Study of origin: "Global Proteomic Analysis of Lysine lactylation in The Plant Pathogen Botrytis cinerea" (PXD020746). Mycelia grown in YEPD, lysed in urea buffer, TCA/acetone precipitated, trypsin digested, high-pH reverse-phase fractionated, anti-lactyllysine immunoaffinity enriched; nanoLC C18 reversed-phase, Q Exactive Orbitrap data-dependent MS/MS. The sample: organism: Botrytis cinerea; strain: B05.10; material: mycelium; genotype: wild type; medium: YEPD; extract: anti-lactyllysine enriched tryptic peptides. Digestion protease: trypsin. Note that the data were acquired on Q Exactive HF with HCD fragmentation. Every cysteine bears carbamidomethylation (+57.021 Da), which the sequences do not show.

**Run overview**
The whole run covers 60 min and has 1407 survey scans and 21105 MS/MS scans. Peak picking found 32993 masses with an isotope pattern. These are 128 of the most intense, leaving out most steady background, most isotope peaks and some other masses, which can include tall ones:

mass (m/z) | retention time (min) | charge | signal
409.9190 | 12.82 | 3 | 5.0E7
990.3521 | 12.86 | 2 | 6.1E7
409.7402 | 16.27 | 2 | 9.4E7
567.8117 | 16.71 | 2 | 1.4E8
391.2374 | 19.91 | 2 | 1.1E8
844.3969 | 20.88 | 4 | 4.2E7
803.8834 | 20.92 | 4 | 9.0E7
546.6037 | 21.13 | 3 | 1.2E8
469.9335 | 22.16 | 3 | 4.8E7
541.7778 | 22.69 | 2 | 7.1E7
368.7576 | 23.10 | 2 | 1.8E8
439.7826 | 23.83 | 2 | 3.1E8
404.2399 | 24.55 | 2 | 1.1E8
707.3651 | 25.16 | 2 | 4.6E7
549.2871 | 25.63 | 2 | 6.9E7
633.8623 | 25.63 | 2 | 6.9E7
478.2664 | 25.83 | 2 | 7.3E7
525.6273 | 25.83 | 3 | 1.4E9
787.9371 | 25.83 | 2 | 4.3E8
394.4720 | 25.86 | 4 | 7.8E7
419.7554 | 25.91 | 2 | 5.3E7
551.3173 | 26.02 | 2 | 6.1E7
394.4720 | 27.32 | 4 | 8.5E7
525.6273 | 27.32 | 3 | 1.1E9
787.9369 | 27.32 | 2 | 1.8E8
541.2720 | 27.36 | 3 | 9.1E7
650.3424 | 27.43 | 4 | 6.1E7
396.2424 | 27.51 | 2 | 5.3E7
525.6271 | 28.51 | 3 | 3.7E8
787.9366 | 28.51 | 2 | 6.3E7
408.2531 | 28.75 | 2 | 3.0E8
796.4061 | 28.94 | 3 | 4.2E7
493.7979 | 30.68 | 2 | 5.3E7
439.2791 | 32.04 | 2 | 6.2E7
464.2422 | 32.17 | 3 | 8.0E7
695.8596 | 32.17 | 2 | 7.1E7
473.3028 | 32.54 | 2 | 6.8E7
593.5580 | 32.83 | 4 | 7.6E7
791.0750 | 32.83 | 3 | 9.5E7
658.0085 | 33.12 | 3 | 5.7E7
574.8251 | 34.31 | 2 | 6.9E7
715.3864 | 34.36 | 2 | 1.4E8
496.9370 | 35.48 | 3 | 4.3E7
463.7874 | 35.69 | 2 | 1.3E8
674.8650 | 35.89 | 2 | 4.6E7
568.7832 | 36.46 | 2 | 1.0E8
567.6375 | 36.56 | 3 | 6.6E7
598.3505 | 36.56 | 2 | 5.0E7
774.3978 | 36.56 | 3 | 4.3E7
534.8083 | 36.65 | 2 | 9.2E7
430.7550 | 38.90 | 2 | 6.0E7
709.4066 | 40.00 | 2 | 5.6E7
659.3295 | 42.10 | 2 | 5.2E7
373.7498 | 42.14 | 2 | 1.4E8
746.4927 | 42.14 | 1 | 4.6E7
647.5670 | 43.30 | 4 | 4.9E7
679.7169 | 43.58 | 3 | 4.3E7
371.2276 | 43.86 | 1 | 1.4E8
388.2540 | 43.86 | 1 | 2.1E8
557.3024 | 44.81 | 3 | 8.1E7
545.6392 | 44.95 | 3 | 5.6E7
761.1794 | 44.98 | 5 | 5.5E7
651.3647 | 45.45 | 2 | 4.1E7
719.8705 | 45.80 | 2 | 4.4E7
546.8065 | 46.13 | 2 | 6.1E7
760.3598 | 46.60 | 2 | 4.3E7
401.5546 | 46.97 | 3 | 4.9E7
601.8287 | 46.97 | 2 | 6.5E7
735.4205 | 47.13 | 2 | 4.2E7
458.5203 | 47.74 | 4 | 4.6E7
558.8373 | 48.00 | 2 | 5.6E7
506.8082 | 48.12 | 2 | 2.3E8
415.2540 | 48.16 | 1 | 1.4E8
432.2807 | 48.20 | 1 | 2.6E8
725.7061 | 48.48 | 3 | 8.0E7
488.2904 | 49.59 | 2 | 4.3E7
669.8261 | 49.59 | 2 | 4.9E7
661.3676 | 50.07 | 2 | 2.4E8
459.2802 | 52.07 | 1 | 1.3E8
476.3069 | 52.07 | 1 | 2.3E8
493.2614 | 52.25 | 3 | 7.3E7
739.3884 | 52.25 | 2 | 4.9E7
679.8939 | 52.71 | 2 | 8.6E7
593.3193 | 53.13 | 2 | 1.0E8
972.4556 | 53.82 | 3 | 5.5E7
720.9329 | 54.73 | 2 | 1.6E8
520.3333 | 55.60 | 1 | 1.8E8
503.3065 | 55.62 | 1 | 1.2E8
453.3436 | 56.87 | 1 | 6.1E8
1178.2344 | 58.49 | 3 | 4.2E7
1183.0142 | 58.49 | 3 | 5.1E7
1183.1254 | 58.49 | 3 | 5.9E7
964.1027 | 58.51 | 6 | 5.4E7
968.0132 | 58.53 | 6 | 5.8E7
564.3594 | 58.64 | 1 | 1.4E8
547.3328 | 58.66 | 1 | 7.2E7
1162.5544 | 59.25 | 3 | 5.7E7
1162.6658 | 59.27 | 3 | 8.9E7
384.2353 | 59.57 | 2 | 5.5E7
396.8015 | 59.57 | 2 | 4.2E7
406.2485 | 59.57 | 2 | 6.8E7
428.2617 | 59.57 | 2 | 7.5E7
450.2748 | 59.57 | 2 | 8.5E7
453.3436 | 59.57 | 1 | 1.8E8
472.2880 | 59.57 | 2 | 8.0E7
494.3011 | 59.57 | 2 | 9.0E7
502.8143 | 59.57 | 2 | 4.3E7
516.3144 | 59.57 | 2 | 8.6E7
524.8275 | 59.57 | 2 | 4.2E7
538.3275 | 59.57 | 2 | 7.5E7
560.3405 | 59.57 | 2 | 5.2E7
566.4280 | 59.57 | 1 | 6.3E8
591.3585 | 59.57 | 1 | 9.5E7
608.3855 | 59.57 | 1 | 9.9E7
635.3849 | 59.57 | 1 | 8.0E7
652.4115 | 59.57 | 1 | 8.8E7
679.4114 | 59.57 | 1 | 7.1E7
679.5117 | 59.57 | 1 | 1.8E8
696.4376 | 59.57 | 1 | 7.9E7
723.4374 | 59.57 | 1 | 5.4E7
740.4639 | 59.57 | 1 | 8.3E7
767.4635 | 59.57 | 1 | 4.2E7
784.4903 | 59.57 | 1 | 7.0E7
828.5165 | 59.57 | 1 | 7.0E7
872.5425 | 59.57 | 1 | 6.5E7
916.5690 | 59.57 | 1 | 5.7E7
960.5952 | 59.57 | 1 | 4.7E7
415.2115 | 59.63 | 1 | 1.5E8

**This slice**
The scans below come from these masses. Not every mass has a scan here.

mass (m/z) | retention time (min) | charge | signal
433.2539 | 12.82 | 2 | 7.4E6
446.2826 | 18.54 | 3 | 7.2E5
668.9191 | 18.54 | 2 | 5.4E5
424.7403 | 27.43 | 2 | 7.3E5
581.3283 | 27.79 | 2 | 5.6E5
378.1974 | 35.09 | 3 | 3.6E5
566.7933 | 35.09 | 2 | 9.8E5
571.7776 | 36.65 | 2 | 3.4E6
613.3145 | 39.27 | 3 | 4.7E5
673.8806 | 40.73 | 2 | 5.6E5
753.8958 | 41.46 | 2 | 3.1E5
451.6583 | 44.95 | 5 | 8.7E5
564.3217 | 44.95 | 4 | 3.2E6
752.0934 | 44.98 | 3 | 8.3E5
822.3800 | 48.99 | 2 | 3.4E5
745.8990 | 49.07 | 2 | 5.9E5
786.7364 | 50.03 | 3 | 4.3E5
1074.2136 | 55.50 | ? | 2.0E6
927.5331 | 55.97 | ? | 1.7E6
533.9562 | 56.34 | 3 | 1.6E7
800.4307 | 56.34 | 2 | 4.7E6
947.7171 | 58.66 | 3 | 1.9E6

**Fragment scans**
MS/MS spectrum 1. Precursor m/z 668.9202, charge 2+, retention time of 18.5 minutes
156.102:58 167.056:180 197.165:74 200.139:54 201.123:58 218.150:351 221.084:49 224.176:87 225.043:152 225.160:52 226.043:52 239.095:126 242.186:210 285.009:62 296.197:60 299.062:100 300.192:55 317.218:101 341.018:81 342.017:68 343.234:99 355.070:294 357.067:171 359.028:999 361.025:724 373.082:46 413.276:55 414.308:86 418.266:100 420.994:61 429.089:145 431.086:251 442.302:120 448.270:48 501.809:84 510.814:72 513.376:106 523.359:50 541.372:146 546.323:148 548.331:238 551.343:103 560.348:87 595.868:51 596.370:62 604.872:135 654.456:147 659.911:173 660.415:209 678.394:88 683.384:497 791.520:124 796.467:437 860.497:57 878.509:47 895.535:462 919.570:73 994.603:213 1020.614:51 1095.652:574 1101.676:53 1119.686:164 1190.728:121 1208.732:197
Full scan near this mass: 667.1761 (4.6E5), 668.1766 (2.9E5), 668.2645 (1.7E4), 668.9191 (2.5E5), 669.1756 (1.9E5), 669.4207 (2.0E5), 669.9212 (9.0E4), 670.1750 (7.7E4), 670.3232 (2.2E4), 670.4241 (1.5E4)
Annotation: y2 +AK 218.150; y3 +V 317.218; y4 +T 418.266; y5 +Q 546.323; y6 +H 683.384; y7 +L 796.467; y8 +V 895.535; y8++ 448.270; y9 +V 994.603; y10 +T 1095.652; y10++ 548.331; y11 +L 1208.732; y11++ 604.872; b2 +KL 242.186; b3 +T 343.234; b4 +V 442.302; b5 +V 541.372; b6 +L 654.456; b7 +H 791.520; b8 +Q 919.570; b9 +T 1020.614; b9++ 510.814; b10 +V 1119.686; b10++ 560.348; b11 +A 1190.728; b11++ 595.868; y2-H2O 200.139; y2-NH3 201.123; y3-NH3 300.192; y8-NH3 878.509; b2-H2O 224.176; b2-NH3 225.160; b5-H2O 523.359; b9-H2O++ 501.809; b10-H2O 1101.676; b10-H2O++ 551.343; a4 414.308; a5 513.376; precursor-H2O++ 659.911; int LTVV 413.276; b11++ isotope 596.370; precursor-H2O++ isotope 660.415
Leading candidate: KLTVVLHQTVAK
Chance of being right: 99%

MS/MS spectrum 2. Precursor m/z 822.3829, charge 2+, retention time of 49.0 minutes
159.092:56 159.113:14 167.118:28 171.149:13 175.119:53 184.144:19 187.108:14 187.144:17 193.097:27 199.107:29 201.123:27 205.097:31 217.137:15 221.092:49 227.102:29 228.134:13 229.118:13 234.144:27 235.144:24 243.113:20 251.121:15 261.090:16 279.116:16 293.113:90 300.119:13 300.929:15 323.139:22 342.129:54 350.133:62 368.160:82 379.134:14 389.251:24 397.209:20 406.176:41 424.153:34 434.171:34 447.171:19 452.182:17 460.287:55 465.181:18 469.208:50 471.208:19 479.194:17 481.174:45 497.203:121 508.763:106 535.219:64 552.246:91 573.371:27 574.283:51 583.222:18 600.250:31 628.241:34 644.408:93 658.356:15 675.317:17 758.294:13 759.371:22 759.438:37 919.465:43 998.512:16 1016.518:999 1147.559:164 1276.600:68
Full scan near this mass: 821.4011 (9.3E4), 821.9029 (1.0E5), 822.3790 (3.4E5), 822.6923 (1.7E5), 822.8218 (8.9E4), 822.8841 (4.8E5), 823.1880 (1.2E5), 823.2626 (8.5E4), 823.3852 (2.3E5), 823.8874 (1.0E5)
Annotation: y1 +R 175.119; y2 +K[hydroxyisobutyryl] 389.251; y3 +A 460.287; y4 +L 573.371; y5 +A 644.408; y6 +D 759.438; y7 +C 919.465; y8 +P 1016.518; y8++ 508.763; y9 +M 1147.559; y9++ 574.283; y10 +E 1276.600; b2 +FG 205.097; b3 +Y 368.160; b4 +E 497.203; b5 +M 628.241; y8-H2O 998.512; b4-H2O 479.194; a4 469.208; a5 600.250; int GY-CO 193.097; int GY 221.092; int EM 261.090; int YE 293.113; int GYE 350.133; int YEM 424.153; int GYEM 481.174
Leading candidate: FGYEMPCDALAK[hydroxyisobutyryl]R
Chance of being right: 90%

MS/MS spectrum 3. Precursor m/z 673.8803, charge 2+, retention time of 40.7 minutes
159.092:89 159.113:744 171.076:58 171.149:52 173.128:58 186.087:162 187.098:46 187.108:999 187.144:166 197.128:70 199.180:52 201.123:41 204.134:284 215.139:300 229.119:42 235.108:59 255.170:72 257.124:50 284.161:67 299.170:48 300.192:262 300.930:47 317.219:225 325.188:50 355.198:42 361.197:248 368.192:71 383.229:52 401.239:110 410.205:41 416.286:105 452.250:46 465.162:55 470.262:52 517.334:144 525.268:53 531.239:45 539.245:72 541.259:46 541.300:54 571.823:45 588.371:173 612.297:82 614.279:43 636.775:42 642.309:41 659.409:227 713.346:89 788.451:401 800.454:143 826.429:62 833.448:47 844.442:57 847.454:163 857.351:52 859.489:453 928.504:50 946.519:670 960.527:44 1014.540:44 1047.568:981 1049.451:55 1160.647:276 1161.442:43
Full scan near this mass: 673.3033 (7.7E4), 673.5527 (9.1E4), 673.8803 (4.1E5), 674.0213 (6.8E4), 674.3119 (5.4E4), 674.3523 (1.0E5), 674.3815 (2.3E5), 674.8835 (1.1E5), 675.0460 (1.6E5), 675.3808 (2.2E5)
Annotation: y2 +GK 204.134; y3 +I 317.219; y4 +V 416.286; y5 +T 517.334; y6 +A 588.371; y7 +A 659.409; y8 +E 788.451; y9 +A 859.489; y10 +S 946.519; y11 +T 1047.568; y12 +I 1160.647; b2 +SV 187.108; b3 +I 300.192; b4 +T 401.239; y10-H2O 928.504; y12-H2O++ 571.823; b4-H2O 383.229; b5-H2O 470.262; b6-H2O 541.300; a2 159.113; int TV-CO 173.128; int IT-CO 187.144; int IT-H2O 197.128; int TV 201.123; int IT 215.139
Leading candidate: SVITSAEAATVIGK
Chance of being right: 99%

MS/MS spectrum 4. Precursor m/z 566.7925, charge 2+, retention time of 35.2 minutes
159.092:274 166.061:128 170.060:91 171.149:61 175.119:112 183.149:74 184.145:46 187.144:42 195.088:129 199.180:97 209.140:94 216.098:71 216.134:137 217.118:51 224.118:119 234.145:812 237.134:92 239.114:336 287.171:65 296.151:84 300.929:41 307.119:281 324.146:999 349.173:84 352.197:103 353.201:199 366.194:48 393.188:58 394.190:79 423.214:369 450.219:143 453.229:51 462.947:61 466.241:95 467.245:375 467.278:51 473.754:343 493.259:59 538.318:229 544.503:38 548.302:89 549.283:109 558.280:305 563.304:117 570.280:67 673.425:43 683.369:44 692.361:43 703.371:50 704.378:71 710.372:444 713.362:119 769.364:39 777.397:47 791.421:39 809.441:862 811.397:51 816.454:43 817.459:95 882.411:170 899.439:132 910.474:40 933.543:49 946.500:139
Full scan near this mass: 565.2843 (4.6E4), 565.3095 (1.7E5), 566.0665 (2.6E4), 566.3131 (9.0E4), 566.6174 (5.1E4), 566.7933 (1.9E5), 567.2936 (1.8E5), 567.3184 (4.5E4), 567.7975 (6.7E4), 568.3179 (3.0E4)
Annotation: y2 +SK 234.145; y3 +D 349.173; y4 +T 450.219; y5 +L 563.304; y6 +F 710.372; y7 +V 809.441; y8 +H 946.500; y8++ 473.754; b2 +WH 324.146; b3 +V 423.214; b4 +F 570.280; b5 +L 683.369; b7 +TD 899.439; y2-H2O 216.134; y2-NH3 217.118; y6-H2O 692.361; a2 296.151; precursor-NH3++ 558.280; int HV-CO 209.140; int HV 237.134; immonium W 159.092
Leading candidate: WHVFLTDSK
Chance of being right: 99%

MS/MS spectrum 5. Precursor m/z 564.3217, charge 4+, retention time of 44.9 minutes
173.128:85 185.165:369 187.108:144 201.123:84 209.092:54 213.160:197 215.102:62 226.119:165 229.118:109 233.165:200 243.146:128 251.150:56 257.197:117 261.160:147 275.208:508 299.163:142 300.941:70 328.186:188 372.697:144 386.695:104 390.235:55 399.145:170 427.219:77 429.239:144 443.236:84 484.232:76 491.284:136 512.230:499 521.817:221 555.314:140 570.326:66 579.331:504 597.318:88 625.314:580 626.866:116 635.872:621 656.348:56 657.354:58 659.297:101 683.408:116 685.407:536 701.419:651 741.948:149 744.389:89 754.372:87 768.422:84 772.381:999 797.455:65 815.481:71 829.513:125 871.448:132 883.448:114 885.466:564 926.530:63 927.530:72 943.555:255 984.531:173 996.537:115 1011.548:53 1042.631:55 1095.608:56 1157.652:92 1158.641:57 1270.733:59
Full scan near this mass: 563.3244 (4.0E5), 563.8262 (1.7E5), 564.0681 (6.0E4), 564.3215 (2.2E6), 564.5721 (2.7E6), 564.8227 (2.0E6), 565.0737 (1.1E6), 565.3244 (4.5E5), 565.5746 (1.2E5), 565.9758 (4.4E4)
Annotation: y2 +KK 275.208; y3 +D 390.235; y4 +T 491.284; y6 +PL 701.419; y7 +K 829.513; y8 +N 943.555; y9 +V 1042.631; y9++ 521.817; y10 +D 1157.652; y10++ 579.331; y11 +L 1270.733; y11++ 635.872; y12++ +V 685.407; y13++ +I 741.948; y14++ +F 815.481; b3 +TCH 399.145; b4 +L 512.230; b5 +I 625.314; b6 +F 772.381; b6++ 386.695; b7 +I 885.466; b7++ 443.236; b8 +V 984.531; y2-H2O 257.197; y3-NH3++ 187.108; y6-H2O 683.408; y8-NH3 926.530; y10-H2O++ 570.326; y11-H2O++ 626.866; b6-H2O 754.372; b13-H2O++ 768.422; a4 484.232; a5 597.318; a6 744.389; int IV-CO 185.165; int LD-CO 201.123; int IV 213.160; int DV 215.102; int LD 229.118; int IF-CO 233.165; int NK 243.146; int HL 251.150; int IF 261.160; int VLD 328.186; int PLTD 427.219; int PLTDK 555.314; y8-NH3 isotope 927.530
Leading candidate: TCHLIFIVLDVNKPLTDKK
Chance of being right: 99%

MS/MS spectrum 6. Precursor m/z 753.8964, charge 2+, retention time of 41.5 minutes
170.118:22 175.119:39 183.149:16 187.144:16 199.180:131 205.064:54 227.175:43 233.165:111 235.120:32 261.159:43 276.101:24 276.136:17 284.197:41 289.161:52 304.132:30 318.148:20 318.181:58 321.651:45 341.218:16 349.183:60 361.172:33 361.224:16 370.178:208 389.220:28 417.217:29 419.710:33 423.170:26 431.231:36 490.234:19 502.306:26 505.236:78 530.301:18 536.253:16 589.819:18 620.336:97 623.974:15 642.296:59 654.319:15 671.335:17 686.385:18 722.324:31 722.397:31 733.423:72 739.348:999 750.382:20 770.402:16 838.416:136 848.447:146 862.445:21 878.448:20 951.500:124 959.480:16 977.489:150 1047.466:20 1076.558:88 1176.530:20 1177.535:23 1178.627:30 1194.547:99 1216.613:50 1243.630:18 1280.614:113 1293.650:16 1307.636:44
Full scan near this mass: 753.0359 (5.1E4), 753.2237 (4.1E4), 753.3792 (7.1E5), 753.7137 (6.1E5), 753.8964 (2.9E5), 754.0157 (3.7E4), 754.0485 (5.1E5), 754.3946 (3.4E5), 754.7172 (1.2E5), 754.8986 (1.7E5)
Annotation: y1 +R 175.119; y3 +SS 349.183; y5 +GK[hydroxyisobutyryl] 620.336; y6 +L 733.423; y7 +D 848.447; y8 +E 977.489; y9 +V 1076.558; y11 +GM[Oxidation] 1280.614; b2 +LI 227.175; b3 +G 284.197; b4 +M[Oxidation] 431.231; b5 +V 530.301; y8-H2O 959.480; y11-CH4SO 1216.613; a2 199.180; a5 502.306; int GM[Oxidation]V 304.132; int IGM[Oxidation] 318.148; int IGM[Oxidation]V 417.217
Leading candidate: LIGM[Oxidation]VEDLGK[hydroxyisobutyryl]SSR
Chance of being right: 90%

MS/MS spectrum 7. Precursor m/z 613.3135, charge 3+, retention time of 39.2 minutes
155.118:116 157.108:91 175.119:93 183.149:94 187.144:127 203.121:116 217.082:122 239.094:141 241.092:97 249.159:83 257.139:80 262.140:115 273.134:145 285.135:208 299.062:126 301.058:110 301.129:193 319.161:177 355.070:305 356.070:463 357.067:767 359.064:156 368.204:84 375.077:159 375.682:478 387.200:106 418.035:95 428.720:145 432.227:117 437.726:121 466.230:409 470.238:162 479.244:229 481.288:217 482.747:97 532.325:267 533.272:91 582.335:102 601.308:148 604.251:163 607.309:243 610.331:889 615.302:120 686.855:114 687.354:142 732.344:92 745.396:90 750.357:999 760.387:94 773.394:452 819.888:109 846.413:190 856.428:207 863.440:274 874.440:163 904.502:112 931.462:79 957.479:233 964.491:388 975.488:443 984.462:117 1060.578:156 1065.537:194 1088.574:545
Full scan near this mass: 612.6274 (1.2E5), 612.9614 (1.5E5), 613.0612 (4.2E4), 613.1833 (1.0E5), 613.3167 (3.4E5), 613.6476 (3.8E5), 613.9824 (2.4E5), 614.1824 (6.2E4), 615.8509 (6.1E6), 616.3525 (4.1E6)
Annotation: y2 +DK 262.140; y3 +G 319.161; y4 +F 466.230; y6 +HF 750.357; y6++ 375.682; y7 +I 863.440; y7++ 432.227; y8 +T 964.491; y8++ 482.747; y9 +T 1065.537; y9++ 533.272; b4 368.204; b5 +I 481.288; b6 +E 610.331; b7 +Y 773.394; b7++ 387.200; b8 +T 874.440; b8++ 437.726; b9 +T 975.488; b10 +I 1088.574; b12++ +HF 686.855; b13++ +F 760.387; b15++ +GD 846.413; y6-H2O 732.344; b8-H2O 856.428; b8-H2O++ 428.720; b9-H2O 957.479; b9-H2O++ 479.244; a6 582.335; a7 745.396; a10 1060.578; precursor-H2O+++ 607.309; int HF-CO 257.139; int HF 285.135; b12++ isotope 687.354
Leading candidate: RPGGIEYTTIHFFGDK
Chance of being right: 99%

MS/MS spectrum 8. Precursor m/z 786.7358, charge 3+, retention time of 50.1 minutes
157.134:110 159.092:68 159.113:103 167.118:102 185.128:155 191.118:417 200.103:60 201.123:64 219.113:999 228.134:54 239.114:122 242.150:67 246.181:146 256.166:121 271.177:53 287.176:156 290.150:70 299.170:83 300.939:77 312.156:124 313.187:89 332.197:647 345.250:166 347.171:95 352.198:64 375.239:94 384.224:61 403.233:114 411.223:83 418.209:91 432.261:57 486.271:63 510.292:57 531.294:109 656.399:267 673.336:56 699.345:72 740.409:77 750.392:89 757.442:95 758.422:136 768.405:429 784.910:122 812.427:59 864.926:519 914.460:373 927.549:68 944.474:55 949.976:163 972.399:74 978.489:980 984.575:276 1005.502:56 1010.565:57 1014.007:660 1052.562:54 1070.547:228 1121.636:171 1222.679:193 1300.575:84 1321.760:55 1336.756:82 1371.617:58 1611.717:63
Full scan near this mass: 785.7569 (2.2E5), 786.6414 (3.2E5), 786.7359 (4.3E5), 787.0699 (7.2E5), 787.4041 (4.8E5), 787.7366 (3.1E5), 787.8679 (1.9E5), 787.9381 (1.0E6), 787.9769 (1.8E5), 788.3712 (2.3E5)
Annotation: y2 +VK 246.181; y3 +V 345.250; y6 +PVD 656.399; y7 +T 757.442; y9 +GL 927.549; y10 +G 984.575; y11 +H 1121.636; y12 +T 1222.679; y13 +V 1321.760; y15++ +CS 784.910; y16++ +C 864.926; y17++ +V 914.460; y19++ +GA 978.489; y20++ +A 1014.007; y21++ +L 1070.547; b2 +FA 219.113; b3 +L 332.197; b4 +A 403.233; b6 +GA 531.294; b19++ 949.976; y20-NH3++ 1005.502; a2 191.118; a4 375.239; int AL-CO 157.134; int AL 185.128; int AGA 200.103; int VT 201.123; int GAV 228.134; int TH 239.114; int LAG 242.150; int ALA 256.166; int AGAV 299.170; int PVD 312.156; int ALAG 313.187; int PVDV 411.223; int PVDVV 510.292
Leading candidate: FALAGAVCCSVTHGGLTPVDVVK
Chance of being right: 99%

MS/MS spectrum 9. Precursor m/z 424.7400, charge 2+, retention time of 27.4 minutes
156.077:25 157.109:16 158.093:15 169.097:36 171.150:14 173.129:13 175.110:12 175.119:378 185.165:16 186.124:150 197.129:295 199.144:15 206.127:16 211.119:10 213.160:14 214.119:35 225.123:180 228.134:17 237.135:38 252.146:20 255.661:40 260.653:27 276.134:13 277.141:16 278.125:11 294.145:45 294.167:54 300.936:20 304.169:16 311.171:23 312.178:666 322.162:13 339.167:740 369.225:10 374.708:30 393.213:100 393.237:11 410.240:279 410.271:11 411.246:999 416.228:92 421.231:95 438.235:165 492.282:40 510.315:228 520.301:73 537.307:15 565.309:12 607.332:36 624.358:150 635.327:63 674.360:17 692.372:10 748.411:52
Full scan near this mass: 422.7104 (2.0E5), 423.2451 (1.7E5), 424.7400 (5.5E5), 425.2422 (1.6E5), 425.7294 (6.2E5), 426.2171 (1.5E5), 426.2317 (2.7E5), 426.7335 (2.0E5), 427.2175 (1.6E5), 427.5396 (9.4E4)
Annotation: y1 +R 175.119; y2 +H 312.178; y3 +V 411.246; y4 +V 510.315; y4++ 255.661; y5 +N 624.358; y6++ +L 369.225; b2 +[Gln->pyro-Glu]-QL 225.123; b3 +N 339.167; b4 +V 438.235; b5 +V 537.307; b6 +H 674.360; y1-H2O 157.109; y1-NH3 158.093; y2-H2O 294.167; y3-H2O 393.237; y5-NH3 607.332; y5-NH3++ 304.169; a2 197.129; a3 311.171; a4 410.240; precursor-NH3++ 416.228; int VV-CO 171.150; int NV-CO 186.124; int VV 199.144; int NV 214.119; int LN 228.134; int VH 237.135
Leading candidate: [Gln->pyro-Glu]-QLNVVHR
Chance of being right: 99%

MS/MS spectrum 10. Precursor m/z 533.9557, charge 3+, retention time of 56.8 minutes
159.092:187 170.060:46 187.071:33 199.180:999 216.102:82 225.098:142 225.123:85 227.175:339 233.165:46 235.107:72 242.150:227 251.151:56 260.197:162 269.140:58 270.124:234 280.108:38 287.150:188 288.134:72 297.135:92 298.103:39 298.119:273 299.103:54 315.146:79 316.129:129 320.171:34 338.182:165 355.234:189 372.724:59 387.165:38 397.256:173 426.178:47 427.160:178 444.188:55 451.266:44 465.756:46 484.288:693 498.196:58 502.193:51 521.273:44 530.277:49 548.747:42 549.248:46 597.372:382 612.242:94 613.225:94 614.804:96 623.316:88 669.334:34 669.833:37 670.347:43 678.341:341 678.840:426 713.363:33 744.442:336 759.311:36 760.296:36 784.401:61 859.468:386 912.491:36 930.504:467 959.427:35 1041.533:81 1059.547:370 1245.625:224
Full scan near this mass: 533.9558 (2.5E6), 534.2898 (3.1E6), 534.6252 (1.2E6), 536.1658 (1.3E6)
Annotation: y2 +LK 260.197; y3 +H 397.256; y4 +S 484.288; y5 +I 597.372; y6 +F 744.442; y6++ 372.724; y7 +D 859.468; y8 +A 930.504; y8++ 465.756; y9 +E 1059.547; y9++ 530.277; y10 +W 1245.625; y10++ 623.316; b2 +IL 227.175; b3 +Q 355.234; y8-H2O 912.491; y9-H2O 1041.533; y9-H2O++ 521.273; y10-NH3++ 614.804; y11-H2O++ 678.341; a2 199.180; int AD 187.071; int SH 225.098; int LQ 242.150; int HL 251.151; int QW-CO 287.150; int WE-CO 288.134; int WE-H2O 298.119; int QW 315.146; int WE 316.129; int ISH-H2O 320.171; int ISH 338.182; int WEA 387.165; int QWE-H2O 426.178; int QWE 444.188; int ISHL 451.266; int WEAD 502.193; immonium W 159.092; y11-H2O++ isotope 678.840
Leading candidate: ILQWEADFISHLK
Chance of being right: 99%

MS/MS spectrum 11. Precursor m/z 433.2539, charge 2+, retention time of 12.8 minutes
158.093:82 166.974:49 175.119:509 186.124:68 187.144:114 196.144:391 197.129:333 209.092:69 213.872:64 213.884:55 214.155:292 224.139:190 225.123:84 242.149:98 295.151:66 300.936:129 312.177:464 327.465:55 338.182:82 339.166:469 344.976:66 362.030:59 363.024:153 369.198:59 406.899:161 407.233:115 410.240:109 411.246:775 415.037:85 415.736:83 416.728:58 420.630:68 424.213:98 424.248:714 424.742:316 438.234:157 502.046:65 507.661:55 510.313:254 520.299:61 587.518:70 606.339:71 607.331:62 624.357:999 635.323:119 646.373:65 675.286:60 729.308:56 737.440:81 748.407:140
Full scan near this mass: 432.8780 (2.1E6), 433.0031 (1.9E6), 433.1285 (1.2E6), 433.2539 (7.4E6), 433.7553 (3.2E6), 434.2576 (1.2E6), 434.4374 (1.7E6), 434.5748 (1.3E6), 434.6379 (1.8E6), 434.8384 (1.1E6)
Relative to scan 9, this peptide measures about 17.03 Da heavier. The peaks in common include that scan's y1, y2, y3, y4 and y5. Shifted by that mass: scan 9's b2 to 242.149.
Annotation: y1 +R 175.119; y2 +H 312.177; y3 +V 411.246; y4 +V 510.313; y5 +N 624.357; y6 +L 737.440; b2 +QL 242.149; y1-NH3 158.093; y2-NH3 295.151; y5-NH3 607.331; b2-H2O 224.139; b2-NH3 225.123; b3-H2O 338.182; b3-NH3 339.166; b4-NH3 438.234; a2 214.155; precursor-H2O++ 424.248; precursor-NH3++ 424.742
Leading candidate: QLNVVHR
Chance of being right: 99%

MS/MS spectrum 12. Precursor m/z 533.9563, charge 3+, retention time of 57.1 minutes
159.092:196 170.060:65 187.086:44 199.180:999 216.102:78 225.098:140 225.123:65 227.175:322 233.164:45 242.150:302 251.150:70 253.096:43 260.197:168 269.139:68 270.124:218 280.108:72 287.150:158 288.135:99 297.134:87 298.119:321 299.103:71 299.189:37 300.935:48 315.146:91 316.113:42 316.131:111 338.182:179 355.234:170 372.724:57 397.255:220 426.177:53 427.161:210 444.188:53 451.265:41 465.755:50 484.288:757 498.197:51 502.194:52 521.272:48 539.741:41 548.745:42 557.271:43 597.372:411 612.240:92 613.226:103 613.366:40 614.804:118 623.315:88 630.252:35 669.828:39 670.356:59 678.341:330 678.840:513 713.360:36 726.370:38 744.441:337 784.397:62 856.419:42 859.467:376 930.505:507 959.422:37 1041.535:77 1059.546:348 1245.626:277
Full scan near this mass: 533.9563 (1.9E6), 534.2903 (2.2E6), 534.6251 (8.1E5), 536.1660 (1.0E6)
The same precursor as scan 10 and at about the same time. The peaks in common include that scan's y6, y6++, y7, y8, y8++, y9, y10 and y10++.
Annotation: y2 +LK 260.197; y3 +H 397.255; y4 +S 484.288; y5 +I 597.372; y5++ 299.189; y6 +F 744.441; y6++ 372.724; y7 +D 859.467; y8 +A 930.505; y8++ 465.755; y9 +E 1059.546; y10 +W 1245.626; y10++ 623.315; b2 +IL 227.175; b3 +Q 355.234; b5 +WE 670.356; b7 +AD 856.419; y9-H2O 1041.535; y9-H2O++ 521.272; y10-NH3++ 614.804; y11-H2O++ 678.341; a2 199.180; int SH 225.098; int LQ 242.150; int HL 251.150; int QW-CO 287.150; int WE-CO 288.135; int WE-H2O 298.119; int QW 315.146; int EAD 316.113; int WE 316.131; int ISH 338.182; int QWE-H2O 426.177; int QWE 444.188; int ISHL 451.265; int WEAD 502.194; int LQWE 557.271; immonium W 159.092; y11-H2O++ isotope 678.840
Leading candidate: ILQWEADFISHLK
Chance of being right: 99%

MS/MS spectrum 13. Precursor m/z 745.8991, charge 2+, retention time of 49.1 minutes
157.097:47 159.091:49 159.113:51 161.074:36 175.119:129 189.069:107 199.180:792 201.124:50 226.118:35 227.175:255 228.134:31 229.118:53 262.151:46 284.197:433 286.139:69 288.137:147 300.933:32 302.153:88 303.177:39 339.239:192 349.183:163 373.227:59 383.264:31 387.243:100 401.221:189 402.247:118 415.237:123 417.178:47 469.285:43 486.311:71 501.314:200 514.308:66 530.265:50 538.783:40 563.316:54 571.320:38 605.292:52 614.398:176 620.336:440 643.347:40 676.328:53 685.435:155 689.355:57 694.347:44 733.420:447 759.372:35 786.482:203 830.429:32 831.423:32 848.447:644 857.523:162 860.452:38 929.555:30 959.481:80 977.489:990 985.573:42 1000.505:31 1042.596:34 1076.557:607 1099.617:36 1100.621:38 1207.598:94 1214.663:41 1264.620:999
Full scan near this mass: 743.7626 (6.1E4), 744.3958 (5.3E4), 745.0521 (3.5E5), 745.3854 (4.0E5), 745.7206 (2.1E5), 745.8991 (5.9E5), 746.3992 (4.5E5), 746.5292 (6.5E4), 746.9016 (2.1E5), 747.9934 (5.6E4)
Relative to scan 6, this peptide measures about 15.99 Da lighter. The peaks in common include scan 6's b3, y1, y3, y5, y6, y7, y8 and y9. Moved by the same mass: scan 6's b4 to 415.237, b5 to 514.308, y11 to 1264.620.
Annotation: y1 +R 175.119; y2 +S 262.151; y3 +S 349.183; y4 +K[hydroxyisobutyryl] 563.316; y5 +G 620.336; y6 +L 733.420; y7 +D 848.447; y8 +E 977.489; y9 +V 1076.557; y9++ 538.783; y10 +M 1207.598; y11 +G 1264.620; y12++ +I 689.355; b2 +LI 227.175; b3 +G 284.197; b4 +M 415.237; b5 +V 514.308; b6 +E 643.347; y7-H2O 830.429; y7-NH3 831.423; y8-H2O 959.481; y9-NH3++ 530.265; a2 199.180; a4 387.243; a5 486.311; int GM-CO 161.074; int GM 189.069; int VE-CO 201.124; int VE 229.118; int DLG 286.139; int GMV 288.137; int IGM 302.153; int IGMV 401.221; int GMVE 417.178
Leading candidate: LIGMVEDLGK[hydroxyisobutyryl]SSR
Chance of being right: 90%

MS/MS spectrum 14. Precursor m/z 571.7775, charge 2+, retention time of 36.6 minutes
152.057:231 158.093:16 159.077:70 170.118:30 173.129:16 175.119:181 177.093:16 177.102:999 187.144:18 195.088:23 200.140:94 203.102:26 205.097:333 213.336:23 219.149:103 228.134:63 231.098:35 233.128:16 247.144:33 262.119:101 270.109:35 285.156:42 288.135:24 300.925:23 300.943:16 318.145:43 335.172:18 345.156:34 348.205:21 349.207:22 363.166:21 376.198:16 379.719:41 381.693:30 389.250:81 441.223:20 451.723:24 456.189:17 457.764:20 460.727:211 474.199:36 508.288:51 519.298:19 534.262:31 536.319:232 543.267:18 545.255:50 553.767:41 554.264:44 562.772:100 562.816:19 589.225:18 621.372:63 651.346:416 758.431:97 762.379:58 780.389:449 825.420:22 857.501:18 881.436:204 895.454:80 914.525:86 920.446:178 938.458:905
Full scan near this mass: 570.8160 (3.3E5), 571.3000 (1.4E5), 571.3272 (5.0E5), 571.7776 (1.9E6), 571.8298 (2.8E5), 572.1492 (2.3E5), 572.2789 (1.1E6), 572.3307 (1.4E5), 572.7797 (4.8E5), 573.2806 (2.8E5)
Annotation: y1 +R 175.119; y2 +K[hydroxyisobutyryl] 389.250; y3 +F 536.319; y4 +D 651.346; y5 +E 780.389; y6 +T 881.436; y6++ 441.223; y7 +G 938.458; y8++ +F 543.267; b2 +GF 205.097; b3 +G 262.119; b4 +T 363.166; y1-NH3 158.093; y3-NH3 519.298; y5-H2O 762.379; y5-H2O++ 381.693; y7-H2O 920.446; y7-H2O++ 460.727; y8-H2O++ 534.262; b4-H2O 345.156; b5-H2O 474.199; b6-H2O 589.225; a2 177.102; a4 335.172; precursor-H2O++ 562.772; int GT 159.077; int TE-CO 203.102; int TE 231.098
Leading candidate: GFGTEDFK[hydroxyisobutyryl]R
Chance of being right: 90%

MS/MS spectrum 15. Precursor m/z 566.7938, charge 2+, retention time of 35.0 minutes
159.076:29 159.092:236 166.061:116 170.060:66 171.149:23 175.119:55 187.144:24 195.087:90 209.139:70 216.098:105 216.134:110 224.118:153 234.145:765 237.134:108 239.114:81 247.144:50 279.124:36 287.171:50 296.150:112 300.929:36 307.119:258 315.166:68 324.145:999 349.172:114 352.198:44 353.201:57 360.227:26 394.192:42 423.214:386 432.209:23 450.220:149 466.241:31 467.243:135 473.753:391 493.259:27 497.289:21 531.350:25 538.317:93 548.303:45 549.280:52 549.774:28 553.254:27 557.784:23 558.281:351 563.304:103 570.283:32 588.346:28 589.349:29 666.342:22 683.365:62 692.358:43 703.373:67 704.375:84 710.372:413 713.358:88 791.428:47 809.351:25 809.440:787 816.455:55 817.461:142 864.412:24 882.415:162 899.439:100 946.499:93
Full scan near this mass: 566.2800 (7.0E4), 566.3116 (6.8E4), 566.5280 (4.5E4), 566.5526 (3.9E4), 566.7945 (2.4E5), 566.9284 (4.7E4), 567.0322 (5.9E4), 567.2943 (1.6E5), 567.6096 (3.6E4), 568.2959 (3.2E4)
Same precursor as scan 4 and at about the same time. Recurring here: that scan's y2, y3, y4, y5, y6, y7, y8 and y8++.
Annotation: y2 +SK 234.145; y3 +D 349.172; y4 +T 450.220; y5 +L 563.304; y6 +F 710.372; y7 +V 809.440; y8 +H 946.499; y8++ 473.753; b2 +WH 324.145; b3 +V 423.214; b4 +F 570.283; b5 +L 683.365; b7 +TD 899.439; y2-H2O 216.134; y4-H2O 432.209; y6-H2O 692.358; y7-H2O 791.428; a2 296.150; precursor-H2O++ 557.784; precursor-NH3++ 558.281; int HV-CO 209.139; int HV 237.134; int VF 247.144; int VFL 360.227; int HVFL 497.289; immonium W 159.092
Leading candidate: WHVFLTDSK
Chance of being right: 99%

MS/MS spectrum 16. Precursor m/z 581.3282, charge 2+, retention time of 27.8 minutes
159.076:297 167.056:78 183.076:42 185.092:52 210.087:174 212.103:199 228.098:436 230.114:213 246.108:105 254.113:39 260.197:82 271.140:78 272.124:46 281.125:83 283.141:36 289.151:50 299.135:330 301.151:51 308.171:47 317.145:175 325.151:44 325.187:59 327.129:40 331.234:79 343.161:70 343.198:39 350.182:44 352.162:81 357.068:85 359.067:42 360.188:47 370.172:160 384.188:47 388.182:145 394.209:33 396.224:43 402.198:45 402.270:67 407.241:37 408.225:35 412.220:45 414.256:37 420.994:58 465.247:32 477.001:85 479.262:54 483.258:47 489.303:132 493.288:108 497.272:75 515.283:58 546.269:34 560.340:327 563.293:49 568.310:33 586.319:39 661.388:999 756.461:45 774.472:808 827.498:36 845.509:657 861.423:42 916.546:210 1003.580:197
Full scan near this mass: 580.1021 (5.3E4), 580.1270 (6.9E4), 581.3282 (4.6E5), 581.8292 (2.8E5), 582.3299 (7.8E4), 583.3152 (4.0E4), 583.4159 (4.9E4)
Annotation: y2 +LK 260.197; y3 +A 331.234; y4 +A 402.270; y5 +S 489.303; y6 +A 560.340; y7 +T 661.388; y8 +L 774.472; y9 +A 845.509; y10 +A 916.546; y11 +S 1003.580; b2 +AS 159.076; b3 +S 246.108; b4 +A 317.145; b5 +A 388.182; y8-H2O 756.461; y9-H2O 827.498; y9-H2O++ 414.256; y11-H2O++ 493.288; b3-H2O 228.098; b4-H2O 299.135; b5-H2O 370.172; b6-H2O 483.258; a4 289.151; a5 360.188; int SAA-H2O 212.103; int SAA 230.114; int ASAA 301.151; int SAAL 343.198
Leading candidate: ASSAALTASAALK
Chance of being right: 99%

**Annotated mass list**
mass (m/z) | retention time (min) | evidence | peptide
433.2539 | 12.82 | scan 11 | QLNVVHR
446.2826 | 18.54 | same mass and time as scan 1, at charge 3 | KLTVVLHQTVAK
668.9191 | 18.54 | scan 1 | KLTVVLHQTVAK
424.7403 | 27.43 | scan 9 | [Gln->pyro-Glu]-QLNVVHR
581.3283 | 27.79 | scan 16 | ASSAALTASAALK
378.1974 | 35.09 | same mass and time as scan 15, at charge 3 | WHVFLTDSK
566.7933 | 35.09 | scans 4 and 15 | WHVFLTDSK
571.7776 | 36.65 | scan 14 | GFGTEDFK[hydroxyisobutyryl]R
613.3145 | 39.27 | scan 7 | RPGGIEYTTIHFFGDK
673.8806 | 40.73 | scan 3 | SVITSAEAATVIGK
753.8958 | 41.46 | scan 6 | LIGM[Oxidation]VEDLGK[hydroxyisobutyryl]SSR
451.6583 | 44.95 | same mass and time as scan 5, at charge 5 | TCHLIFIVLDVNKPLTDKK
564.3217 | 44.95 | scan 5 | TCHLIFIVLDVNKPLTDKK
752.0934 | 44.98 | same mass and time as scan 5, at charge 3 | TCHLIFIVLDVNKPLTDKK
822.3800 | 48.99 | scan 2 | FGYEMPCDALAK[hydroxyisobutyryl]R
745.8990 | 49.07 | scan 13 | LIGMVEDLGK[hydroxyisobutyryl]SSR
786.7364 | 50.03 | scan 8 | FALAGAVCCSVTHGGLTPVDVVK
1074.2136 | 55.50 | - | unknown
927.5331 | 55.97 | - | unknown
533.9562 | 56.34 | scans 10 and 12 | ILQWEADFISHLK
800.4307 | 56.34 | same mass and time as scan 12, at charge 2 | ILQWEADFISHLK
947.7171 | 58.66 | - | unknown